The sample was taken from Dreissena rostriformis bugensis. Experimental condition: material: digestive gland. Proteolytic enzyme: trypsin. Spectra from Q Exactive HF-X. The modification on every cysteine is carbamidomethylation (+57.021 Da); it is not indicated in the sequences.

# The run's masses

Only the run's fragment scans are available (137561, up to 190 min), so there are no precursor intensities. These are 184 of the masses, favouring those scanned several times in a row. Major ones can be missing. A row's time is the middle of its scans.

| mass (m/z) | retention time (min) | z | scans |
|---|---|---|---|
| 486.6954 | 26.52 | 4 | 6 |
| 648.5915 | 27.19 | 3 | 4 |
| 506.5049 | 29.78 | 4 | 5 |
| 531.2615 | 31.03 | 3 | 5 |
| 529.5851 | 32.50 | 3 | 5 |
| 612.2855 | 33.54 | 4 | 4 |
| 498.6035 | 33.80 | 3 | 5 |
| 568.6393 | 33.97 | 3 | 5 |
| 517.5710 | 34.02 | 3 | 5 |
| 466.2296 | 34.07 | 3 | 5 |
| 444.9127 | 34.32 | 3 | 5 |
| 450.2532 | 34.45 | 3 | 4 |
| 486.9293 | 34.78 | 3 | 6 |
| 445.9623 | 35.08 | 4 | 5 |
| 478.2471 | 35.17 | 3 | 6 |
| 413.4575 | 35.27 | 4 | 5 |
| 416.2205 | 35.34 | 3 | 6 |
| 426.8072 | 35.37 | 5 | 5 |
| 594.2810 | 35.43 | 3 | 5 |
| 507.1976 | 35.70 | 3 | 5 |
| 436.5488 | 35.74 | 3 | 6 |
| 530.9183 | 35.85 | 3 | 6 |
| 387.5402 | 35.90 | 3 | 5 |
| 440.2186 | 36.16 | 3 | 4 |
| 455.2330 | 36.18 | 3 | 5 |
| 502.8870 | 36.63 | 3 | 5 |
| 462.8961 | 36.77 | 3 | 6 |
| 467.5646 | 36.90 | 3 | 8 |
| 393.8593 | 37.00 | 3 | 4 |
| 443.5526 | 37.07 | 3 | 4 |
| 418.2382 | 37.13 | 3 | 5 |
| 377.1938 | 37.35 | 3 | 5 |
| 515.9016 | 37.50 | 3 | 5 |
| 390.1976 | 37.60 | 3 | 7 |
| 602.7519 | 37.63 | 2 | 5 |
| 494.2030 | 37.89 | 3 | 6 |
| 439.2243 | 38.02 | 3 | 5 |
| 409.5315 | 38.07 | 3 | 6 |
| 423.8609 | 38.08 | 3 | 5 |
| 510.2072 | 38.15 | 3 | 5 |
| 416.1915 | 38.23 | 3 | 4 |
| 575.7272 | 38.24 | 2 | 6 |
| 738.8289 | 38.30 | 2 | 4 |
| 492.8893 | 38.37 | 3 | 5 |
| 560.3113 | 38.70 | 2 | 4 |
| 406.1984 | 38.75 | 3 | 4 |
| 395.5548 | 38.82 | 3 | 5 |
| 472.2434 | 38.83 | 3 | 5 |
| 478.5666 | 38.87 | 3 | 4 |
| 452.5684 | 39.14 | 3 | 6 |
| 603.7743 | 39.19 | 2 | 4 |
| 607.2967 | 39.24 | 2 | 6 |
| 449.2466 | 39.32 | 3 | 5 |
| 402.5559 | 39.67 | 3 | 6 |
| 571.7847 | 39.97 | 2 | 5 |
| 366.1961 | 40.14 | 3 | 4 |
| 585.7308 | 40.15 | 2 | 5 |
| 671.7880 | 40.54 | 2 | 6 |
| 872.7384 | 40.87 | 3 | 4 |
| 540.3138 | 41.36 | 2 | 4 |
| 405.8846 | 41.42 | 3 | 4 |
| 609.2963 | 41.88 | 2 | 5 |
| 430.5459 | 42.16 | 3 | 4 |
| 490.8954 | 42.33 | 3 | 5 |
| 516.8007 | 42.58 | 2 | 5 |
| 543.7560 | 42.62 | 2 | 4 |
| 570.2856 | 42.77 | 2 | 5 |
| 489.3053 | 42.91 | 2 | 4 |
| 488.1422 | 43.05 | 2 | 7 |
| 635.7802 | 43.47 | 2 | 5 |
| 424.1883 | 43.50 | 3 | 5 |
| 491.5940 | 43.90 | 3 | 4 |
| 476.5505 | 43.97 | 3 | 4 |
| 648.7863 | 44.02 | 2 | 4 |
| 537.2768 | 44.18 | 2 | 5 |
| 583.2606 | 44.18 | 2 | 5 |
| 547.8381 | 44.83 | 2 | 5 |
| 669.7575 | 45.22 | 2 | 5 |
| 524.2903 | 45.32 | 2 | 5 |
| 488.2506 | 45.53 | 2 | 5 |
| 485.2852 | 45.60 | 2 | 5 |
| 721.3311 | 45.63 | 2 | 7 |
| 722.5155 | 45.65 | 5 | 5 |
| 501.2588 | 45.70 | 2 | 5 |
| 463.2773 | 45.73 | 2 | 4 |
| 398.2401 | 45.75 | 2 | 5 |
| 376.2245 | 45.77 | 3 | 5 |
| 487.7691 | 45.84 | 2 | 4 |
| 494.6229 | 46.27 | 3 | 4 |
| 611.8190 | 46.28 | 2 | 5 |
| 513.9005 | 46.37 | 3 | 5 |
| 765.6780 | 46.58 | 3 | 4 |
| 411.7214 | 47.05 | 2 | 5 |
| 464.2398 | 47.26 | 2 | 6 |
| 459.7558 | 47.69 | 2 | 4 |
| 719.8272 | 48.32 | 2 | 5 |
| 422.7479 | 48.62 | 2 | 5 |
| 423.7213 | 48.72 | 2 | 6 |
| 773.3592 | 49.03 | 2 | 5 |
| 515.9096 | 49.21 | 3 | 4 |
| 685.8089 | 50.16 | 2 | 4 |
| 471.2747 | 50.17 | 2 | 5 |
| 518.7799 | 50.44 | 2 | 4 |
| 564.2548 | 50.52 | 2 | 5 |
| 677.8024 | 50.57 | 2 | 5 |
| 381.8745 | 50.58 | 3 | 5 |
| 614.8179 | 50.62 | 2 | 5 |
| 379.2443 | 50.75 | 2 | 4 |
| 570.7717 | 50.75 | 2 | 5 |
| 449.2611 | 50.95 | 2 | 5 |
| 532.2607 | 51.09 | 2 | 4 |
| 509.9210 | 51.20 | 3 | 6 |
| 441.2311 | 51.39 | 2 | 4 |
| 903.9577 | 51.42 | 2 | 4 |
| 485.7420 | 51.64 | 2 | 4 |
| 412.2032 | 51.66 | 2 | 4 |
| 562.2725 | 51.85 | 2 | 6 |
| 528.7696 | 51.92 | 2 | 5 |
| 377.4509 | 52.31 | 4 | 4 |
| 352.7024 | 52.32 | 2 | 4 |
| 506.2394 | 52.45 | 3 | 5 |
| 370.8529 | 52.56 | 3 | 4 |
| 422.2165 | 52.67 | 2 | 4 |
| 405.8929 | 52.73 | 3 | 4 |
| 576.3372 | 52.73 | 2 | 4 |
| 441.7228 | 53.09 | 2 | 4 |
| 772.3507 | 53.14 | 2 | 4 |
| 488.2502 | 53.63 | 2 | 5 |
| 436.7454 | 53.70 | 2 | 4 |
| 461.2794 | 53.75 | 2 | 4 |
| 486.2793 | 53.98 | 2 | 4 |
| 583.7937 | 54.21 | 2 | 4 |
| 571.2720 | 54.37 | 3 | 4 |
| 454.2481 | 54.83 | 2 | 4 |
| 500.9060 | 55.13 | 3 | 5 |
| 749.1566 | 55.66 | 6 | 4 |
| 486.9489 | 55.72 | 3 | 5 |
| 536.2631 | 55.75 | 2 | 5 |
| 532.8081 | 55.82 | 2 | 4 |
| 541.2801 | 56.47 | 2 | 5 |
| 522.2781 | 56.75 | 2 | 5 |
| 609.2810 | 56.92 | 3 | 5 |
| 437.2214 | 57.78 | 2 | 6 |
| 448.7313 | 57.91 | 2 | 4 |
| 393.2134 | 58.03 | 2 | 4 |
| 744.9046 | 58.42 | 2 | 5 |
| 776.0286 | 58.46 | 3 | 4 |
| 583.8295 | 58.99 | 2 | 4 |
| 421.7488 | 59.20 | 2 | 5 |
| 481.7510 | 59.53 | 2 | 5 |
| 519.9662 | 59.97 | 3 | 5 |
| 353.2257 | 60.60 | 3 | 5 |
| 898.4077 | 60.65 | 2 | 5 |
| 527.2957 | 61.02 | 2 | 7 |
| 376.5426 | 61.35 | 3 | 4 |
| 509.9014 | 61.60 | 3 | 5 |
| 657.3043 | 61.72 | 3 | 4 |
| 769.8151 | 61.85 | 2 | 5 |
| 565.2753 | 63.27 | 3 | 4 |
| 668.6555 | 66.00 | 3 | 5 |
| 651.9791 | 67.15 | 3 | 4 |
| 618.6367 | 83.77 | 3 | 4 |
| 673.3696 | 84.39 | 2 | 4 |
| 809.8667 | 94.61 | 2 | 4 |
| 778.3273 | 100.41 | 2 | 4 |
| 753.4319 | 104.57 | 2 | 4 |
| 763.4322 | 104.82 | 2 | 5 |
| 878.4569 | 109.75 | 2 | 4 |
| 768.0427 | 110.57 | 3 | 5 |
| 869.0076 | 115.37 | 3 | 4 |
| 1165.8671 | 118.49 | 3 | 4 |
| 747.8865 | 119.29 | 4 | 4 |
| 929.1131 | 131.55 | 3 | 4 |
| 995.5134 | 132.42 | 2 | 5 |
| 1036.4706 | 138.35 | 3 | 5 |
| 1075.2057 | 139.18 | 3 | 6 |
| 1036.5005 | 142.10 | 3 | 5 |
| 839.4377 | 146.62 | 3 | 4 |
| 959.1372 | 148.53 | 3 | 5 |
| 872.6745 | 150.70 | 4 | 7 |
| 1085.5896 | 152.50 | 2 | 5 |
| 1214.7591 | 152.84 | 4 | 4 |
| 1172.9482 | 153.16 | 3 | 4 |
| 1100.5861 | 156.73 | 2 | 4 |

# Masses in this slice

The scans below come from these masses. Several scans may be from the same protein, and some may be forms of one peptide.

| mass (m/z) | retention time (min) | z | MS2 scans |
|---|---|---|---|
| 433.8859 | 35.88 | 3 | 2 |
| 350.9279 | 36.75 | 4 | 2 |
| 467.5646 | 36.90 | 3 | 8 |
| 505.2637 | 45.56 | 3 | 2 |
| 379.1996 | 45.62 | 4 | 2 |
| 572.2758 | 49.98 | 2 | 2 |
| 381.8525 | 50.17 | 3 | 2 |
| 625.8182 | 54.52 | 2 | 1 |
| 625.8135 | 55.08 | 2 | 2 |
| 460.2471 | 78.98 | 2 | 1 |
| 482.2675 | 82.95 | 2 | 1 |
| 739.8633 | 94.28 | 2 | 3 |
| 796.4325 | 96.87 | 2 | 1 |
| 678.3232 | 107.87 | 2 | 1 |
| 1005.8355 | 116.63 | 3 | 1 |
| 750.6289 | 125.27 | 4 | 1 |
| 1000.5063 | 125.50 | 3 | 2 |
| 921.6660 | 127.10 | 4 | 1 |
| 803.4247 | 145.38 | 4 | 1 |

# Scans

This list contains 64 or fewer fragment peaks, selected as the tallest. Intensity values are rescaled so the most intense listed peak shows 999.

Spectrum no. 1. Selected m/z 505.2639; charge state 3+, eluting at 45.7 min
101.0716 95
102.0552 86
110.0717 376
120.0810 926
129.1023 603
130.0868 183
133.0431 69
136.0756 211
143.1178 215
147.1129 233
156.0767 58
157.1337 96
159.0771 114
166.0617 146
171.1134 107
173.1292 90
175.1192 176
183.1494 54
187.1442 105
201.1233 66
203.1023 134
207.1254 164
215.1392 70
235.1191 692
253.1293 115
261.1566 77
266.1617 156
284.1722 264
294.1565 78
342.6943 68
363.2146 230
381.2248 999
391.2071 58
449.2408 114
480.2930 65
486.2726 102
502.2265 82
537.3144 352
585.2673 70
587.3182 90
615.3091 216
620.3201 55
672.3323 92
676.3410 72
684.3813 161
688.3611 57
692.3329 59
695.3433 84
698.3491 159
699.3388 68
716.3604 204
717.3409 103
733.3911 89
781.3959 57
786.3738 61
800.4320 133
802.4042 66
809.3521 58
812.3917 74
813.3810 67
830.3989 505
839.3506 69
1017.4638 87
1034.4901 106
Proposed peptide: LTRDETNFGVPHK - 99%
Peaks accounted for:
y1: 147.1129
y2: 284.1722
y3: 381.2248
y4: 480.2930
y5: 537.3144
y6: 684.3813
y6++: 342.6943
b2: 215.1392
b4: 486.2726
b5: 615.3091
b6: 716.3604
b7: 830.3989
b9: 1034.4901
y1-H2O: 129.1023
y1-NH3: 130.0868
y2-H2O: 266.1617
y3-H2O: 363.2146
y7-NH3: 781.3959
y7-NH3++: 391.2071
y12-NH3++: 692.3329
b6-H2O: 698.3491
b7-H2O: 812.3917
b7-NH3: 813.3810
b9-NH3: 1017.4638
a2: 187.1442
a5: 587.3182
a6: 688.3611
a7: 802.4042
PH-CO internal: 207.1254
PH internal: 235.1191
TRDE internal: 502.2265
imm. E: 102.0552
imm. H: 110.0717
imm. F: 120.0810

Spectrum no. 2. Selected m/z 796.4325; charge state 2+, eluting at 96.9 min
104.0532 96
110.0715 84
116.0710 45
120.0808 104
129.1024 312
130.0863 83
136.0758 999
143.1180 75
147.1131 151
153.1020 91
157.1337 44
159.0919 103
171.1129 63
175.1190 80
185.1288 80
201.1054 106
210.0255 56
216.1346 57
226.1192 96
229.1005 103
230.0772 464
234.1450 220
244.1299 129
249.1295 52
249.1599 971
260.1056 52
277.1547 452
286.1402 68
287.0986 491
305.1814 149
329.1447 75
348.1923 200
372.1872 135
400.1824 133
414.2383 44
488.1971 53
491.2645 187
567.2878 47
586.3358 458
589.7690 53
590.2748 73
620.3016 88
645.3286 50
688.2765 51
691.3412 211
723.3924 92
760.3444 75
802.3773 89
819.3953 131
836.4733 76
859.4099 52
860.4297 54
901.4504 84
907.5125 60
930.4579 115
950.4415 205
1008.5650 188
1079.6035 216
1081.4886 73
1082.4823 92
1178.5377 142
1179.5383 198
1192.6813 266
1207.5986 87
Proposed peptide: NDGILATAIHPGWVK - 99%
Peaks accounted for:
y1: 147.1131
y5: 586.3358
y6: 723.3924
y7: 836.4733
y8: 907.5125
y9: 1008.5650
y10: 1079.6035
y11: 1192.6813
b2: 230.0772
b3: 287.0986
b4: 400.1824
y1-H2O: 129.1024
y1-NH3: 130.0863
a4: 372.1872
ATA-H2O internal: 226.1192
ATA internal: 244.1299
DGI internal: 286.1402
imm. H: 110.0715
imm. W: 159.0919

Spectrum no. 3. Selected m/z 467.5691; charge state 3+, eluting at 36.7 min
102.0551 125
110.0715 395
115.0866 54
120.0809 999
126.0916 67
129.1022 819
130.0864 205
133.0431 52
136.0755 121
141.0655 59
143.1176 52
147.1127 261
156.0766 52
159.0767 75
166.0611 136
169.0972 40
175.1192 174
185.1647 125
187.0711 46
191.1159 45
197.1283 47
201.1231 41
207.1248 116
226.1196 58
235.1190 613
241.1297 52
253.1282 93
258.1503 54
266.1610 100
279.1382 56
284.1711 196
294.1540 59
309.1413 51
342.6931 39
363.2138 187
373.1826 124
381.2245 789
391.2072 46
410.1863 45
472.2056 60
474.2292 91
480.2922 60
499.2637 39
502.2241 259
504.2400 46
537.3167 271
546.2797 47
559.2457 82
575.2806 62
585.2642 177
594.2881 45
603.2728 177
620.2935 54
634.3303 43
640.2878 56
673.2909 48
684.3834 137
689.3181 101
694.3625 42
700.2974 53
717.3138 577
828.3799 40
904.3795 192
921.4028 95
Against scan 1, this peptide measures about 113.08 Da lighter. Shared peaks include scan 1's y1, y2, y3, y4, y5, y6 and y6++. Shifted by that mass: scan 1's b4 to 373.1826 (b3 here), b5 to 502.2241 (b4 here), b6 to 603.2728 (b5 here), b7 to 717.3138 (b6 here), b9 to 921.4028 (b8 here).
Proposed peptide: TRDETNFGVPHK - 99%
Peaks accounted for:
y1: 147.1127
y2: 284.1711
y3: 381.2245
y3++: 191.1159
y4: 480.2922
y5: 537.3167
y6: 684.3834
y6++: 342.6931
b3: 373.1826
b4: 502.2241
b5: 603.2728
b6: 717.3138
b8: 921.4028
y1-H2O: 129.1022
y1-NH3: 130.0864
y2-H2O: 266.1610
y3-H2O: 363.2138
y7-NH3++: 391.2072
b2-NH3: 241.1297
b5-H2O: 585.2642
b8-NH3: 904.3795
a4: 474.2292
a5: 575.2806
a6: 689.3181
VP internal: 197.1283
PH-CO internal: 207.1248
PH internal: 235.1190
imm. E: 102.0551
imm. H: 110.0715
imm. F: 120.0809

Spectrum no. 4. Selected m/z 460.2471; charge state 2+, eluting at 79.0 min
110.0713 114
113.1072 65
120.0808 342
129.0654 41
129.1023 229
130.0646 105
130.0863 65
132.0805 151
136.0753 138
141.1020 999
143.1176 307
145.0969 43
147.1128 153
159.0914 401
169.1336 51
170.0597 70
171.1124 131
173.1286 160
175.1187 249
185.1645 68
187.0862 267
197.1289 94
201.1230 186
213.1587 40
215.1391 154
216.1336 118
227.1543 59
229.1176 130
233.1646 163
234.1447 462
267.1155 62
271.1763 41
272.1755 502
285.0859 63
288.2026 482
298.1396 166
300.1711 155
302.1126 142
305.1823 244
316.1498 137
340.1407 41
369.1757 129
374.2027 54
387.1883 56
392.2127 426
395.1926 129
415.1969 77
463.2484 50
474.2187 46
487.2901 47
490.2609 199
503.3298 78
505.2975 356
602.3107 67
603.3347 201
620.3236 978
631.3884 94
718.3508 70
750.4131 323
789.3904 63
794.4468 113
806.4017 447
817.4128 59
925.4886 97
Proposed peptide: LWDLSASK - 99%
Peaks accounted for:
y1: 147.1128
y2: 234.1447
y3: 305.1823
y4: 392.2127
y5: 505.2975
y6: 620.3236
y7: 806.4017
b2: 300.1711
b3: 415.1969
y1-H2O: 129.1023
y1-NH3: 130.0863
y2-H2O: 216.1336
y4-H2O: 374.2027
y5-H2O: 487.2901
y6-H2O: 602.3107
y7-NH3++: 395.1926
a2: 272.1755
LS-CO internal: 173.1286
LS internal: 201.1230
DL internal: 229.1176
DLS-H2O internal: 298.1396
WD internal: 302.1126
DLS internal: 316.1498
DLSA internal: 387.1883
imm. W: 159.0914

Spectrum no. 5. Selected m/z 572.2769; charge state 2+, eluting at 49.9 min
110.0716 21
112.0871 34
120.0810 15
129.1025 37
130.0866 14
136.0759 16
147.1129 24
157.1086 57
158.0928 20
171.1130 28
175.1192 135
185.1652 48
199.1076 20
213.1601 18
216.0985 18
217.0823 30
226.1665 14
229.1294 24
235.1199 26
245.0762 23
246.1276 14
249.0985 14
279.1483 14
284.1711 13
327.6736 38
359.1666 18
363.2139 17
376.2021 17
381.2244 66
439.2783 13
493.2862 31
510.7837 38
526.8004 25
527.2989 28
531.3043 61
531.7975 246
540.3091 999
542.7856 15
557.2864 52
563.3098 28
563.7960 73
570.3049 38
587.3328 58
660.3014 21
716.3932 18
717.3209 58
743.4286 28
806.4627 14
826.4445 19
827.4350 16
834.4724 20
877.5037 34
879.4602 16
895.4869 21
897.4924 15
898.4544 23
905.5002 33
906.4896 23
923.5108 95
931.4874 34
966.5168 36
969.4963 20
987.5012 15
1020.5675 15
Compared with scan 3, the neutral mass is about 257.15 Da lighter. The peaks in common include scan 3's y1, y2 and y3. Moved by the same mass: scan 3's b4 to 245.0762 (b2 here).
Proposed peptide: DETNFGVPHK - 90%
Peaks accounted for:
y1: 147.1129
y2: 284.1711
y3: 381.2244
b2: 245.0762
y1-H2O: 129.1025
y1-NH3: 130.0866
y3-H2O: 363.2139
a2: 217.0823
imm. H: 110.0716
imm. F: 120.0810

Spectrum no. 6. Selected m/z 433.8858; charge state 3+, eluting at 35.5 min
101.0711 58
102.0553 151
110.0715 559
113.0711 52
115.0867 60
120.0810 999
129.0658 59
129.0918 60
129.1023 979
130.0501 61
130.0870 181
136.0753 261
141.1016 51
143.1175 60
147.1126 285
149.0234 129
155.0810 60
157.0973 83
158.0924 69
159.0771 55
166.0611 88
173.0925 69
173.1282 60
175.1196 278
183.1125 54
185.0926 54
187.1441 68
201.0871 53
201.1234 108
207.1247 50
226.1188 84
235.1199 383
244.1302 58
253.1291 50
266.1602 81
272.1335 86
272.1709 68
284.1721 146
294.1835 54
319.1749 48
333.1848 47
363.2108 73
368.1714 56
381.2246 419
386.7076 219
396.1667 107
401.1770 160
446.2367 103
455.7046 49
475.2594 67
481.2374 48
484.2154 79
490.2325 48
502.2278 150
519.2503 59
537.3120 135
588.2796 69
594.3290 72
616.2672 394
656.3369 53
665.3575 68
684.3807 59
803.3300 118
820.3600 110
Against scan 3, this peptide measures about 101.05 Da lighter. Recurring here: scan 3's y1, y2, y3, y5 and y6. Shifted by that mass: scan 3's b3 to 272.1335 (b2 here), b4 to 401.1770 (b3 here), b5 to 502.2278 (b4 here), b6 to 616.2672 (b5 here), b8 to 820.3600 (b7 here).
Proposed peptide: RDETNFGVPHK - 99%
Peaks accounted for:
y1: 147.1126
y2: 284.1721
y3: 381.2246
y5: 537.3120
y6: 684.3807
b2: 272.1335
b3: 401.1770
b4: 502.2278
b5: 616.2672
b7: 820.3600
y1-H2O: 129.1023
y1-NH3: 130.0870
y2-H2O: 266.1602
y3-H2O: 363.2108
b4-H2O: 484.2154
b7-NH3: 803.3300
GV internal: 157.0973
PH-CO internal: 207.1247
PH internal: 235.1199
imm. E: 102.0553
imm. H: 110.0715
imm. F: 120.0810

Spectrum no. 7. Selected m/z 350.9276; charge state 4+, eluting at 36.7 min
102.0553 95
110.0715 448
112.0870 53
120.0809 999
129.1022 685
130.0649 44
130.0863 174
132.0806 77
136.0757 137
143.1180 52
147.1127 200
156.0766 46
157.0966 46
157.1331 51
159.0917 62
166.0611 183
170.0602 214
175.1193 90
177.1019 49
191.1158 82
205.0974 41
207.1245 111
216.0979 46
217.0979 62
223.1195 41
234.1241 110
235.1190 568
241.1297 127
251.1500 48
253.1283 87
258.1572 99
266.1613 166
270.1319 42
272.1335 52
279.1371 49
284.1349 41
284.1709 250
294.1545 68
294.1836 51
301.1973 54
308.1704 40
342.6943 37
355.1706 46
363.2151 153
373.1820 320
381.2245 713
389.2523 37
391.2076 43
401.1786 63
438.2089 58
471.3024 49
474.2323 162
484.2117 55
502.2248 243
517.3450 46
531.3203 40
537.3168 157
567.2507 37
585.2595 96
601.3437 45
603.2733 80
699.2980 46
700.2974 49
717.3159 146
The same neutral mass as scan 3, at another charge and at about the same time. Shared peaks include that scan's b5, b6, y1, y2, y3, y3++, y5 and y6++.
Proposed peptide: TRDETNFGVPHK - 99%
Peaks accounted for:
y1: 147.1127
y2: 284.1709
y3: 381.2245
y3++: 191.1158
y5: 537.3168
y6++: 342.6943
b2: 258.1572
b3: 373.1820
b4: 502.2248
b5: 603.2733
b6: 717.3159
y1-H2O: 129.1022
y1-NH3: 130.0863
y2-H2O: 266.1613
y3-H2O: 363.2151
y7-NH3++: 391.2076
b2-NH3: 241.1297
b3-H2O: 355.1706
b4-H2O: 484.2117
b5-H2O: 585.2595
a4: 474.2323
GV internal: 157.0966
FG-CO internal: 177.1019
FG internal: 205.0974
PH-CO internal: 207.1245
TN internal: 216.0979
PH internal: 235.1190
RD internal: 272.1335
RDE internal: 401.1786
imm. E: 102.0553
imm. H: 110.0715
imm. R-NH3: 112.0870
imm. F: 120.0809

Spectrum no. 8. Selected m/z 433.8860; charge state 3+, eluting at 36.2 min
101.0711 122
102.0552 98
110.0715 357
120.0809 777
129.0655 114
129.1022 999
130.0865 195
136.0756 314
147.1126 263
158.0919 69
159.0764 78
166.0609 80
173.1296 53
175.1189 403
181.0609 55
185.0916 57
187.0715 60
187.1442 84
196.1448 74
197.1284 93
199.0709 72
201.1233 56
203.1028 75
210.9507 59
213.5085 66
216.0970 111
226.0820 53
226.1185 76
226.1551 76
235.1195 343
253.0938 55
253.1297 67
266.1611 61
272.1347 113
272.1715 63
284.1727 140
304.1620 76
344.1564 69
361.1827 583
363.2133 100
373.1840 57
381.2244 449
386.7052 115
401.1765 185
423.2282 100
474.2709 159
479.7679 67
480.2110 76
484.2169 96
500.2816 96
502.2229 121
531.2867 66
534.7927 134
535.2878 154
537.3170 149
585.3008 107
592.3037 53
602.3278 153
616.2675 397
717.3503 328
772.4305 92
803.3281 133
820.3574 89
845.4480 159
The same precursor as scan 6. The peaks in common include that scan's b3, b4, b5, b7, y1, y2, y3 and y5.
Proposed peptide: RDETNFGVPHK - 99%
Peaks accounted for:
y1: 147.1126
y2: 284.1727
y3: 381.2244
y5: 537.3170
b2: 272.1347
b3: 401.1765
b4: 502.2229
b5: 616.2675
b7: 820.3574
y1-H2O: 129.1022
y1-NH3: 130.0865
y2-H2O: 266.1611
y3-H2O: 363.2133
b4-H2O: 484.2169
b7-NH3: 803.3281
a3: 373.1840
imm. E: 102.0552
imm. H: 110.0715
imm. F: 120.0809

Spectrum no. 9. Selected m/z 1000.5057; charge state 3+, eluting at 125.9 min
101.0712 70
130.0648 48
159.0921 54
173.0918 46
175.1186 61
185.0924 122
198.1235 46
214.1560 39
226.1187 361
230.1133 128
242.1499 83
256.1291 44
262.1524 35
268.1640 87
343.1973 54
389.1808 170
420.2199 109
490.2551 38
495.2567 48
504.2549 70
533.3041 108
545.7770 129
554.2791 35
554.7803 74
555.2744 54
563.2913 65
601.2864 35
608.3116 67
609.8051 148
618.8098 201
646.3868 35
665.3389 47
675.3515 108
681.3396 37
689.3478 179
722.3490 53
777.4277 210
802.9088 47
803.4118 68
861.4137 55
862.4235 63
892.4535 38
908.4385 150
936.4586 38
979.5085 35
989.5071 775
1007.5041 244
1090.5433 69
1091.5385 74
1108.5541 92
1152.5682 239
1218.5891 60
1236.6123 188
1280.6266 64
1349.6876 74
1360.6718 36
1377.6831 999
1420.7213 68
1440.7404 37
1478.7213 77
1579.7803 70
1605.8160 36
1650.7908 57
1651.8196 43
Proposed peptide: ATLQGHGGWVTQIATTPQYPDMILSASR - 99%
Peaks accounted for:
y1: 175.1186
y2: 262.1524
y4: 420.2199
y5: 533.3041
y6: 646.3868
y7: 777.4277
y8: 892.4535
y9: 989.5071
y9++: 495.2567
y10: 1152.5682
y11: 1280.6266
y12: 1377.6831
y12++: 689.3478
y13: 1478.7213
y14: 1579.7803
b2: 173.0918
b6: 608.3116
b7: 665.3389
b8: 722.3490
b9: 908.4385
b10: 1007.5041
b10++: 504.2549
b11: 1108.5541
b11++: 554.7803
b12: 1236.6123
b12++: 618.8098
b13: 1349.6876
b13++: 675.3515
b14: 1420.7213
b3-H2O: 268.1640
b11-H2O: 1090.5433
b11-H2O++: 545.7770
b12-H2O: 1218.5891
b12-H2O++: 609.8051
b16-NH3: 1605.8160
b16-H2O++: 802.9088
b16-NH3++: 803.4118
a10: 979.5085
PQ-CO internal: 198.1235
LQ-CO internal: 214.1560
PQ internal: 226.1187
TQ internal: 230.1133
LQ internal: 242.1499
TLQ internal: 343.1973
PQY internal: 389.1808
imm. Q: 101.0712
imm. W: 159.0921
b11-H2O isotope: 1091.5385

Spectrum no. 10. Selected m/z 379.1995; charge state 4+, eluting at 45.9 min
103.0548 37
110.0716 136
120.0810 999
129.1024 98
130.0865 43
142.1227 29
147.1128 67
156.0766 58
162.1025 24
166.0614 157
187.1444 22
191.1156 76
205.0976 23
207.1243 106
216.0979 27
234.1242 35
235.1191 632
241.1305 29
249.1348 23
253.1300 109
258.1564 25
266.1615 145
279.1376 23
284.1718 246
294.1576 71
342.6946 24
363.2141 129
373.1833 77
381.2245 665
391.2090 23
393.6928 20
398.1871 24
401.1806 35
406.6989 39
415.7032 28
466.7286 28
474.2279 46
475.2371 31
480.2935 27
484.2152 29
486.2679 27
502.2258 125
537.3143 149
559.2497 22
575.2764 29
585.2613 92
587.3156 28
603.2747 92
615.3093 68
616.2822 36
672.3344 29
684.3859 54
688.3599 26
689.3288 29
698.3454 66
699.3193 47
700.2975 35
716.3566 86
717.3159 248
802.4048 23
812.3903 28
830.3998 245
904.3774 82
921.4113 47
The same neutral mass as scan 1, at another charge and at about the same time. The peaks in common include that scan's b7, y1, y2, y3, y4, y5, y6 and y6++.
Proposed peptide: LTRDETNFGVPHK - 99%
Peaks accounted for:
y1: 147.1128
y2: 284.1718
y3: 381.2245
y3++: 191.1156
y4: 480.2935
y5: 537.3143
y6: 684.3859
y6++: 342.6946
b4: 486.2679
b5: 615.3093
b6: 716.3566
b7: 830.3998
b7++: 415.7032
y1-H2O: 129.1024
y1-NH3: 130.0865
y2-H2O: 266.1615
y3-H2O: 363.2141
b6-H2O: 698.3454
b7-H2O: 812.3903
b7-H2O++: 406.6989
a2: 187.1444
a5: 587.3156
a6: 688.3599
a7: 802.4048
FG internal: 205.0976
PH-CO internal: 207.1243
TN internal: 216.0979
PH internal: 235.1191
TR internal: 258.1564
TRD internal: 373.1833
GVPH internal: 391.2090
RDE internal: 401.1806
TRDE internal: 502.2258
imm. H: 110.0716
imm. F: 120.0810

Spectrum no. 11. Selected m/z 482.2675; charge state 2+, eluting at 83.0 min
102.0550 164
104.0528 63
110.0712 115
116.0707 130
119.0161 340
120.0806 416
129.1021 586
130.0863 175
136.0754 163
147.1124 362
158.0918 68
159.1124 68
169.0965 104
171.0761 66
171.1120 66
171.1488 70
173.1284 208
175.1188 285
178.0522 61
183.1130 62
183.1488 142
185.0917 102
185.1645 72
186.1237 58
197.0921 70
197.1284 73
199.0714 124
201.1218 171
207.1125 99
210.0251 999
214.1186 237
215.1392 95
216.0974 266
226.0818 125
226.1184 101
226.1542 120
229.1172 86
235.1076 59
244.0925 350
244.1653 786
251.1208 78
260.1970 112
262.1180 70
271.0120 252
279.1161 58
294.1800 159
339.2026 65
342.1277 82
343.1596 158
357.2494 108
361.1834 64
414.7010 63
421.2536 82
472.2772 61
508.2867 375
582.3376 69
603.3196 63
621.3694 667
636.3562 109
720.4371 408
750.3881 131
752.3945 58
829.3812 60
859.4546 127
Proposed peptide: NEVLSFVR - 99%
Peaks accounted for:
y1: 175.1188
y3: 421.2536
y4: 508.2867
y5: 621.3694
y6: 720.4371
b2: 244.0925
b3: 343.1596
y1-NH3: 158.0918
b2-H2O: 226.0818
a2: 216.0974
imm. E: 102.0550
imm. F: 120.0806

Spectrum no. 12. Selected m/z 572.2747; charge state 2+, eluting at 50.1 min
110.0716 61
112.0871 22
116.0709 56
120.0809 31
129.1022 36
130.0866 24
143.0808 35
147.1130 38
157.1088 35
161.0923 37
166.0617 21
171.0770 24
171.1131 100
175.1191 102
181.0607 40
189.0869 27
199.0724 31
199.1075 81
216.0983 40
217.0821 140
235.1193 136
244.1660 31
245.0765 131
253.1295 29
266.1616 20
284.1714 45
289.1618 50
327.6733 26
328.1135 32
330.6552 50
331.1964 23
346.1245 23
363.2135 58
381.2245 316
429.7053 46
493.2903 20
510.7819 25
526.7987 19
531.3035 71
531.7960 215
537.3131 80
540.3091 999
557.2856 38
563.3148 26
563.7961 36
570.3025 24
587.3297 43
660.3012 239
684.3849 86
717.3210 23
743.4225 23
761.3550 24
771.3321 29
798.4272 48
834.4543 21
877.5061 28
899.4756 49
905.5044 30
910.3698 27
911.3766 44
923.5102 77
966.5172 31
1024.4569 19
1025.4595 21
The same precursor as scan 5 and at about the same time. Shared peaks include scan 5's b2, y1, y2 and y3.
Proposed peptide: DETNFGVPHK - 99%
Peaks accounted for:
y1: 147.1130
y2: 284.1714
y3: 381.2245
y5: 537.3131
y6: 684.3849
y7: 798.4272
y8: 899.4756
b2: 245.0765
b3: 346.1245
y1-H2O: 129.1022
y1-NH3: 130.0866
y2-H2O: 266.1616
y3-H2O: 363.2135
b3-H2O: 328.1135
a2: 217.0821
imm. H: 110.0716
imm. F: 120.0809

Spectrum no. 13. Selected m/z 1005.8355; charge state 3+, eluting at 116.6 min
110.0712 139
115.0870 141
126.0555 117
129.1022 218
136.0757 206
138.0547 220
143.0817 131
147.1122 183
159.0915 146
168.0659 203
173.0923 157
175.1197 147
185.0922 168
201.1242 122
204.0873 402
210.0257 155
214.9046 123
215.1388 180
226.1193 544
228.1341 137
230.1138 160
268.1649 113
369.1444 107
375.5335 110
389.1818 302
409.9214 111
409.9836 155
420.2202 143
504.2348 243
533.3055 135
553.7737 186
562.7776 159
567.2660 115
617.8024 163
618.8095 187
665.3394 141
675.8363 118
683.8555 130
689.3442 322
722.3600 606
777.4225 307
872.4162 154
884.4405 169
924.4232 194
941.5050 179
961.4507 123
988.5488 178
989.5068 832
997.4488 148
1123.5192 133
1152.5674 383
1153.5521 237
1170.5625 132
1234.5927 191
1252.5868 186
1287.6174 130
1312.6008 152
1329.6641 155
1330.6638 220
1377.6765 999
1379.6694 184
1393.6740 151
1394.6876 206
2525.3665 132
Proposed peptide: ATLQGHGGW[Oxidation]VTQIATTPQYPDMILSASR - 40%
Peaks accounted for:
y1: 175.1197
y4: 420.2202
y5: 533.3055
y7: 777.4225
y9: 989.5068
y10: 1152.5674
y12: 1377.6765
y12++: 689.3442
b2: 173.0923
b7: 665.3394
b8: 722.3600
b9: 924.4232
b11++: 562.7776
b12: 1252.5868
b3-H2O: 268.1649
b11-H2O++: 553.7737
b12-H2O: 1234.5927
b12-H2O++: 617.8024
VT internal: 201.1242
TL internal: 215.1388
PQ internal: 226.1193
TQ internal: 230.1138
PQY internal: 389.1818
imm. H: 110.0712
imm. Y: 136.0757
imm. W: 159.0915

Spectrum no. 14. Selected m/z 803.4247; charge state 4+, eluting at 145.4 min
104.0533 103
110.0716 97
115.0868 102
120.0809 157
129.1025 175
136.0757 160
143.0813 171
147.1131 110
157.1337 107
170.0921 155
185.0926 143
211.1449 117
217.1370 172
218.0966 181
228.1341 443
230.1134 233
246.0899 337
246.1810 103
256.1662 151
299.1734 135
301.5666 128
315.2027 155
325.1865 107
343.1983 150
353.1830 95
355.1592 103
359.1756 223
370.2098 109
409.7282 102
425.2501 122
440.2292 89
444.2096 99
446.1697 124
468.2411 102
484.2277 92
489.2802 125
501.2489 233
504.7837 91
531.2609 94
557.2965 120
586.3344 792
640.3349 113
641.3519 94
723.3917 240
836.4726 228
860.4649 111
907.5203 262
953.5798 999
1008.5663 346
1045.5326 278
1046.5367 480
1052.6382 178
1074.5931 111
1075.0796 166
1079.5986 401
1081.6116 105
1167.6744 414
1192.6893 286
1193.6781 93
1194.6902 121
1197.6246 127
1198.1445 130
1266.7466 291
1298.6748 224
Proposed peptide: AALNMITTN[Deamidated]MSLDLKNDGILATAIHPGWVK at M+1 - 45%; else AALNMITTNMSLDLKN[Deamidated]DGILATAIHPGWVK at M+1 - 40%
Peaks accounted for (best match):
y1: 147.1131
y2: 246.1810
y4: 489.2802
y5: 586.3344
y6: 723.3917
y7: 836.4726
y8: 907.5203
y9: 1008.5663
y9++: 504.7837
y10: 1079.5986
y11: 1192.6893
y20++: 1074.5931
y22++: 1197.6246
y24++: 1298.6748
b2: 143.0813
b3: 256.1662
b4: 370.2098
b5: 501.2489
y1-H2O: 129.1025
b4-NH3: 353.1830
b5-NH3: 484.2277
a2: 115.0868
ALN internal: 299.1734
LNM internal: 359.1756
PGWV internal: 440.2292
imm. M: 104.0533
imm. H: 110.0716

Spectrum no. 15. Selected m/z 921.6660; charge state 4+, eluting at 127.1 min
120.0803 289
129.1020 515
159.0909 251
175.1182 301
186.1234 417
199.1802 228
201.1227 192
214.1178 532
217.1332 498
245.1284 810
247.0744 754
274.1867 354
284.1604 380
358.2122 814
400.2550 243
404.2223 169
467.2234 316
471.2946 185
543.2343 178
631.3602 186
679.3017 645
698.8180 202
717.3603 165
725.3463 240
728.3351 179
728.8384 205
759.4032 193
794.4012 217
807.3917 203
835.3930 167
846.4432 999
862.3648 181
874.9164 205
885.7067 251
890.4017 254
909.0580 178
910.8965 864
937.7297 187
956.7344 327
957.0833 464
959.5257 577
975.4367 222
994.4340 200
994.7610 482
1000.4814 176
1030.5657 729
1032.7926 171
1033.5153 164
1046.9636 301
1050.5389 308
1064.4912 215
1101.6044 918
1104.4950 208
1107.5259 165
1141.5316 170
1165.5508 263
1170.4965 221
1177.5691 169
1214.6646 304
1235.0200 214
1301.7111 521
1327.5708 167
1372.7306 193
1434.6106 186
Proposed peptide: unassigned

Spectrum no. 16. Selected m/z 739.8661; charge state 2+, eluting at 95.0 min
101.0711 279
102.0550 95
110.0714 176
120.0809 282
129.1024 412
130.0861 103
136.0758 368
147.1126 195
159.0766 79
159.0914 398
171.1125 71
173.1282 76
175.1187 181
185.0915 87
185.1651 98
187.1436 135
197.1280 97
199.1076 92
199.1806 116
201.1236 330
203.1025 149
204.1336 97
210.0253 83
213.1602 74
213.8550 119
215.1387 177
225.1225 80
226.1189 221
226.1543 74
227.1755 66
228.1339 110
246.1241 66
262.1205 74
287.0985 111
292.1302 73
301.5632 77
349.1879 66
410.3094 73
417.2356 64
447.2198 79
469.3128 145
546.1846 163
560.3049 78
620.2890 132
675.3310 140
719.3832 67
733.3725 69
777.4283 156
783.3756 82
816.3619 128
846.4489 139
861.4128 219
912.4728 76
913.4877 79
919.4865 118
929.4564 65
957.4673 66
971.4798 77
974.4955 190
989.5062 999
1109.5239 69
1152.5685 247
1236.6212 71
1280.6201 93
Against scan 9, the neutral mass is about 1520.78 Da lighter. Shared peaks include that scan's y1, y7, y9, y10 and y11.
Proposed peptide: TPQYPDMILSASR - 80%
Peaks accounted for:
y1: 175.1187
y7: 777.4283
y9: 989.5062
y10: 1152.5685
y11: 1280.6201
b2: 199.1076
a2: 171.1125
imm. Q: 101.0711
imm. Y: 136.0758

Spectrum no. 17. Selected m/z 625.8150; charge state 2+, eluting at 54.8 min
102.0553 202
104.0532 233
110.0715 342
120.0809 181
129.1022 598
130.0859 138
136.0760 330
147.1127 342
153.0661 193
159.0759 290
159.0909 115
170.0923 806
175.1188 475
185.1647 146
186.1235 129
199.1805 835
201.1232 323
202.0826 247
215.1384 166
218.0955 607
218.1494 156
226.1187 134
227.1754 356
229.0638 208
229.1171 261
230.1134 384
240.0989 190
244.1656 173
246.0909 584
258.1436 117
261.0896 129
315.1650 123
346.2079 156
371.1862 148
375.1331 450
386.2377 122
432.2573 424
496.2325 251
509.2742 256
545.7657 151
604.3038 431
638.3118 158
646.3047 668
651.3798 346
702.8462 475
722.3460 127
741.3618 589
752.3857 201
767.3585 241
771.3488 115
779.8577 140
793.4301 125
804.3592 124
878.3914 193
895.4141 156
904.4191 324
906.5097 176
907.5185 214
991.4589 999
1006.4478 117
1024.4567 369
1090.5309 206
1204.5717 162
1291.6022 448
Proposed peptide: LLEQEEYQAK - 99%
Peaks accounted for:
y1: 147.1127
y2: 218.1494
y3: 346.2079
y4: 509.2742
y5: 638.3118
y6: 767.3585
y7: 895.4141
y8: 1024.4567
b2: 227.1754
y1-H2O: 129.1022
y1-NH3: 130.0859
y2-NH3: 201.1232
y7-NH3: 878.3914
y8-H2O: 1006.4478
a2: 199.1805
imm. E: 102.0553
imm. Y: 136.0760
Probable co-eluting peptide: NMEVISNVSYHGDKER, charge 3, m/z 626.63; its peaks: y1 175.1188, b2 246.0909, b3 375.1331, y3 432.2573, y5 604.3038, y6 741.3618, y8 991.4589, y9 1090.5309, y10 1204.5717, y11 1291.6022

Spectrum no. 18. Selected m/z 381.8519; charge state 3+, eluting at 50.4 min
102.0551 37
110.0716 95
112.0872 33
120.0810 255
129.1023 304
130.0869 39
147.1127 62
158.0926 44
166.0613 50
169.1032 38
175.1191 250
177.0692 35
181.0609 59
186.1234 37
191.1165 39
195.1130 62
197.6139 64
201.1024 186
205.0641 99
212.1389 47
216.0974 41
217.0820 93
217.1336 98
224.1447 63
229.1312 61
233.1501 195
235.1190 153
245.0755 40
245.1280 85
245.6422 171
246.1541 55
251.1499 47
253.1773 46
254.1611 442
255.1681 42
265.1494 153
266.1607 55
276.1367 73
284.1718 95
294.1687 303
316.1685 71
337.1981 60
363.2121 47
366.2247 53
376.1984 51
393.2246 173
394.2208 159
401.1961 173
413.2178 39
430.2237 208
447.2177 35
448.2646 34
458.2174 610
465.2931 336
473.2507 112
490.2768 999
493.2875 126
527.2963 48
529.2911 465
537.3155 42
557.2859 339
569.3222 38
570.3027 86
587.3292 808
Same neutral mass as scan 12, in a different charge state and at about the same time. The peaks in common include scan 12's b2, y1, y2 and y5.
Proposed peptide: DETNFGVPHK - 90%
Peaks accounted for:
y1: 147.1127
y2: 284.1718
y3++: 191.1165
y5: 537.3155
b2: 245.0755
y1-H2O: 129.1023
y1-NH3: 130.0869
y2-H2O: 266.1607
y3-H2O: 363.2121
a2: 217.0820
imm. E: 102.0551
imm. H: 110.0716
imm. F: 120.0810

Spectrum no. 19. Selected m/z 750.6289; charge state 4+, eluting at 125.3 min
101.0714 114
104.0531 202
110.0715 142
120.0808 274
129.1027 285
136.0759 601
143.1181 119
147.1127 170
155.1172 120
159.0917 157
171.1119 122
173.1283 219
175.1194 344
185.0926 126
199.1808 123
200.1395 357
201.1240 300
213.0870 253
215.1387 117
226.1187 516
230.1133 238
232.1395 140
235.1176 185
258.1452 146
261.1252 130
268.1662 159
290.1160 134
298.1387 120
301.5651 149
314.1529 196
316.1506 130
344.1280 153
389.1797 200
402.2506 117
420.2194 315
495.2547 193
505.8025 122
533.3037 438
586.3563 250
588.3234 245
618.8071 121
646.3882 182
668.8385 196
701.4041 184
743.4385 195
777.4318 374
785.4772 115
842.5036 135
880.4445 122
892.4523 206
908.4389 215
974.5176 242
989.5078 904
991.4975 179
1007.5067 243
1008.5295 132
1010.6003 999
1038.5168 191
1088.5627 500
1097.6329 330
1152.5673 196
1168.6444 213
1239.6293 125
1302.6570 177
Same neutral mass as scan 9, at another charge. The peaks in common include that scan's y4, y5, y6, y7, y8, y9, y9++ and y10.
Proposed peptide: ATLQGHGGWVTQIATTPQYPDMILSASR - 90%
Peaks accounted for:
y1: 175.1194
y4: 420.2194
y5: 533.3037
y6: 646.3882
y7: 777.4318
y8: 892.4523
y9: 989.5078
y9++: 495.2547
y10: 1152.5673
b9: 908.4389
b10: 1007.5067
b12++: 618.8071
b3-H2O: 268.1662
a9: 880.4445
PDM internal: 344.1280
PQY internal: 389.1797
imm. Q: 101.0714
imm. M: 104.0531
imm. H: 110.0715
imm. Y: 136.0759
imm. W: 159.0917

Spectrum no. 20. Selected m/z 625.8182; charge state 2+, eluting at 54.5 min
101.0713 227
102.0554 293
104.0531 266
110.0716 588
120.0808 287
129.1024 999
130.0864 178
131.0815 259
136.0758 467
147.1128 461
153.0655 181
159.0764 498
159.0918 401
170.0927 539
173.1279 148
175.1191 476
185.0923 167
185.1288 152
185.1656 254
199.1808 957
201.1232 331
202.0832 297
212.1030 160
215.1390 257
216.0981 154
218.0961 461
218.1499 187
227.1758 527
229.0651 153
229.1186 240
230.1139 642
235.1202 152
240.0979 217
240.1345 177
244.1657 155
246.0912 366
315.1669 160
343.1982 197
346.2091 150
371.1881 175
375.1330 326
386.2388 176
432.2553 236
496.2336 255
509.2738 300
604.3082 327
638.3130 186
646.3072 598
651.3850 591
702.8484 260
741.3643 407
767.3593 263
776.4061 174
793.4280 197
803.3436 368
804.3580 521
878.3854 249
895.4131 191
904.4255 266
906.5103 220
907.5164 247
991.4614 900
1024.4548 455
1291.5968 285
Same precursor as scan 17 and at about the same time. The peaks in common include that scan's y1, y2, y3, y4, y5, y6, y7 and y8.
Proposed peptide: LLEQEEYQAK - 99%
Peaks accounted for:
y1: 147.1128
y2: 218.1499
y3: 346.2091
y4: 509.2738
y5: 638.3130
y6: 767.3593
y7: 895.4131
y8: 1024.4548
b2: 227.1758
y1-H2O: 129.1024
y1-NH3: 130.0864
y2-NH3: 201.1232
y7-NH3: 878.3854
a2: 199.1808
imm. Q: 101.0713
imm. E: 102.0554
imm. Y: 136.0758
Probable co-eluting peptide: NMEVISNVSYHGDKER, charge 3, m/z 626.63; its peaks: y1 175.1191, b2 246.0912, b3 375.1330, y3 432.2553, y5 604.3082, y6 741.3643, y7 904.4255, y8 991.4614, y11 1291.5968

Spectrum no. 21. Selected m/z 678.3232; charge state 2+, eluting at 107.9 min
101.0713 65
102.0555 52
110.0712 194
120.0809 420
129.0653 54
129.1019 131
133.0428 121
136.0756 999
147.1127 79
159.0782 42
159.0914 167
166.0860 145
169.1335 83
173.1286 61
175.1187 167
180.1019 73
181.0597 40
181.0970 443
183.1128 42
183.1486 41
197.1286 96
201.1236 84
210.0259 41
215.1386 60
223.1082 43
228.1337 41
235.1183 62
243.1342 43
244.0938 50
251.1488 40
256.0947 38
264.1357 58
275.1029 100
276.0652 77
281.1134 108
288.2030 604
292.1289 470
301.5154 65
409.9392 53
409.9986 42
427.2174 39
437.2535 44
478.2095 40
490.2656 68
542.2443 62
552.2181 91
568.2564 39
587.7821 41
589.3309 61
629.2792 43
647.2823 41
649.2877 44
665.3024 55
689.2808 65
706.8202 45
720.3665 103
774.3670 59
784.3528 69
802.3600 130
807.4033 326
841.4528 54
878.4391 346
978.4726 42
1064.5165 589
Proposed peptide: YQWASMVSDIR - 99%
Peaks accounted for:
y1: 175.1187
y2: 288.2030
y4: 490.2656
y5: 589.3309
y6: 720.3665
y7: 807.4033
y8: 878.4391
y9: 1064.5165
b2: 292.1289
b3: 478.2095
y10-H2O++: 587.7821
b2-NH3: 275.1029
a2: 264.1357
AS internal: 159.0782
imm. Q: 101.0713
imm. Y: 136.0756
imm. W: 159.0914

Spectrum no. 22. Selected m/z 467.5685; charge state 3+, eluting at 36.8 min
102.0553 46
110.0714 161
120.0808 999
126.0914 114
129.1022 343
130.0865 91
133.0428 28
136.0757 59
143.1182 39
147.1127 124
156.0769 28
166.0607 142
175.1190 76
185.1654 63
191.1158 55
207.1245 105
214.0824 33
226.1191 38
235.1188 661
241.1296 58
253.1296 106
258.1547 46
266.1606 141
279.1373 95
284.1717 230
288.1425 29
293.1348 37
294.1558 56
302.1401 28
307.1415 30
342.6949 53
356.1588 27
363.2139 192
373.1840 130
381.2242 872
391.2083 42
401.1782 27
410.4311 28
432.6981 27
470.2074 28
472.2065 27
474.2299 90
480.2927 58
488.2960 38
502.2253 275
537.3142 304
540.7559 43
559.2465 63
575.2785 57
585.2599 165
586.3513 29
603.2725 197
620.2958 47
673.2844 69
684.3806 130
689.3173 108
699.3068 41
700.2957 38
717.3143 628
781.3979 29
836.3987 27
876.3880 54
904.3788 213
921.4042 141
Same precursor as scan 3 and at about the same time. Shared peaks include scan 3's y1, y2, y3, y3++, y4, y5, y6 and y6++.
Proposed peptide: TRDETNFGVPHK - 99%
Peaks accounted for:
y1: 147.1127
y2: 284.1717
y3: 381.2242
y3++: 191.1158
y4: 480.2927
y5: 537.3142
y6: 684.3806
y6++: 342.6949
b2: 258.1547
b3: 373.1840
b4: 502.2253
b5: 603.2725
b5++: 302.1401
b6: 717.3143
b7++: 432.6981
b8: 921.4042
y1-H2O: 129.1022
y1-NH3: 130.0865
y2-H2O: 266.1606
y3-H2O: 363.2139
y7-NH3: 781.3979
b2-NH3: 241.1296
b3-NH3: 356.1588
b5-H2O: 585.2599
b5-H2O++: 293.1348
b6-H2O: 699.3068
b6-NH3: 700.2957
b8-NH3: 904.3788
a4: 474.2299
a5: 575.2785
a6: 689.3173
PH-CO internal: 207.1245
PH internal: 235.1188
GVPH internal: 391.2083
RDE internal: 401.1782
imm. E: 102.0553
imm. H: 110.0714
imm. F: 120.0808

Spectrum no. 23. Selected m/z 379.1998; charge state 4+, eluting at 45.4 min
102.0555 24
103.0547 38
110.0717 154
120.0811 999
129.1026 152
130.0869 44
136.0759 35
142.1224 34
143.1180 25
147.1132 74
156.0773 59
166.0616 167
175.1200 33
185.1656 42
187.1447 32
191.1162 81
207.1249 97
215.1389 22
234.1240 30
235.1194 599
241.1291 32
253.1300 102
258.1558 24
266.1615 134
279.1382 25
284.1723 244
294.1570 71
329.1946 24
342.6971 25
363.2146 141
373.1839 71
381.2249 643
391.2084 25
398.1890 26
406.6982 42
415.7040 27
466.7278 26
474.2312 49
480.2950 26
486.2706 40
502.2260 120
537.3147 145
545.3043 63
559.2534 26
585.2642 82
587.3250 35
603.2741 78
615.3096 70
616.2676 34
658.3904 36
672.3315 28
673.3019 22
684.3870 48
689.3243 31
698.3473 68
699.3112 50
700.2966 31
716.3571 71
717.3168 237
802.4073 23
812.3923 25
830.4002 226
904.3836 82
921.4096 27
Same neutral mass as scan 1, in a different charge state and at about the same time. The peaks in common include that scan's b7, y1, y2, y3, y4, y5, y6 and y6++.
Proposed peptide: LTRDETNFGVPHK - 99%
Peaks accounted for:
y1: 147.1132
y2: 284.1723
y3: 381.2249
y3++: 191.1162
y4: 480.2950
y5: 537.3147
y6: 684.3870
y6++: 342.6971
b2: 215.1389
b4: 486.2706
b5: 615.3096
b6: 716.3571
b7: 830.4002
b7++: 415.7040
y1-H2O: 129.1026
y1-NH3: 130.0869
y2-H2O: 266.1615
y3-H2O: 363.2146
y7-NH3++: 391.2084
b6-H2O: 698.3473
b7-H2O: 812.3923
b7-H2O++: 406.6982
a2: 187.1447
a7: 802.4073
PH-CO internal: 207.1249
PH internal: 235.1194
TR internal: 258.1558
TRD internal: 373.1839
TRDE internal: 502.2260
imm. E: 102.0555
imm. H: 110.0717
imm. F: 120.0811

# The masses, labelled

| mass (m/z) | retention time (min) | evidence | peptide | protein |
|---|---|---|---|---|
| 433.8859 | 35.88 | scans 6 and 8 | RDETNFGVPHK | Small ribosomal subunit protein RACK1 (A0A9D4LPD0) |
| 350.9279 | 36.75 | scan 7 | TRDETNFGVPHK | Small ribosomal subunit protein RACK1 (A0A9D4LPD0) |
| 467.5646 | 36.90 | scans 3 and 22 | TRDETNFGVPHK | Small ribosomal subunit protein RACK1 (A0A9D4LPD0) |
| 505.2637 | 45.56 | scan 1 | LTRDETNFGVPHK | Small ribosomal subunit protein RACK1 (A0A9D4LPD0) |
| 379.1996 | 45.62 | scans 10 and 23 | LTRDETNFGVPHK | Small ribosomal subunit protein RACK1 (A0A9D4LPD0) |
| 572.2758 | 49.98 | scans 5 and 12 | DETNFGVPHK | Small ribosomal subunit protein RACK1 (A0A9D4LPD0) |
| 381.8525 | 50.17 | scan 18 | DETNFGVPHK | Small ribosomal subunit protein RACK1 (A0A9D4LPD0) |
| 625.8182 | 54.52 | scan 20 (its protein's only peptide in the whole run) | LLEQEEYQAK | N-terminal kinase-like protein (A0A9D4L7H8) (rests on one peptide) |
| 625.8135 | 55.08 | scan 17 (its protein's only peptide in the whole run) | LLEQEEYQAK | N-terminal kinase-like protein (A0A9D4L7H8) (rests on one peptide) |
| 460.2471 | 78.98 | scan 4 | LWDLSASK | Small ribosomal subunit protein RACK1 (A0A9D4LPD0) |
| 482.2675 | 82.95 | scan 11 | NEVLSFVR | Carboxylesterase type B domain-containing protein (A0A9D4BLE6) |
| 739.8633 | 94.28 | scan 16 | TPQYPDMILSASR (uncertain) | Small ribosomal subunit protein RACK1 (A0A9D4LPD0), if the peptide is right |
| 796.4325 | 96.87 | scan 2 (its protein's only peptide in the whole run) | NDGILATAIHPGWVK | C-factor (A0A9D4JT16) (rests on one peptide) |
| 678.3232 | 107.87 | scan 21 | YQWASMVSDIR | Carboxylesterase type B domain-containing protein (A0A9D4BLE6) |
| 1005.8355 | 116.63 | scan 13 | ATLQGHGGW[Oxidation]VTQIATTPQYPDMILSASR (only a guess) | Small ribosomal subunit protein RACK1 (A0A9D4LPD0), if the peptide is right |
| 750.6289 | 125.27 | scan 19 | ATLQGHGGWVTQIATTPQYPDMILSASR | Small ribosomal subunit protein RACK1 (A0A9D4LPD0) |
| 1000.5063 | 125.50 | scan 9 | ATLQGHGGWVTQIATTPQYPDMILSASR | Small ribosomal subunit protein RACK1 (A0A9D4LPD0) |
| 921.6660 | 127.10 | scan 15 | no label | - |
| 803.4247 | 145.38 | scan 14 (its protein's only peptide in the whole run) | AALNMITTN[Deamidated]MSLDLKNDGILATAIHPGWVK at M+1 (uncertain) | C-factor (A0A9D4JT16) (rests on one peptide) |

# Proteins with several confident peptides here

- Scans 1, 3, 4, 5, 6, 7, 8, 9, 10, 12, 18, 19, 22 and 23: 6 peptides of Small ribosomal subunit protein RACK1 (DPMN_025472, A0A9D4LPD0, Dreissena polymorpha). These scans cover residues 5-32, 41-53 and 85-92 of its 314 residues. Scans 13 and 16 may belong here too.
- Scans 2 and 14: 2 peptides of C-factor (DPMN_121357, A0A9D4JT16, Dreissena polymorpha). These scans cover residues 75-104 of its 150 residues.
- Scans 11 and 21: 2 peptides of Carboxylesterase type B domain-containing protein (DPMN_074259, A0A9D4BLE6, Dreissena polymorpha). These scans cover residues 103-113 and 188-195 of its 244 residues.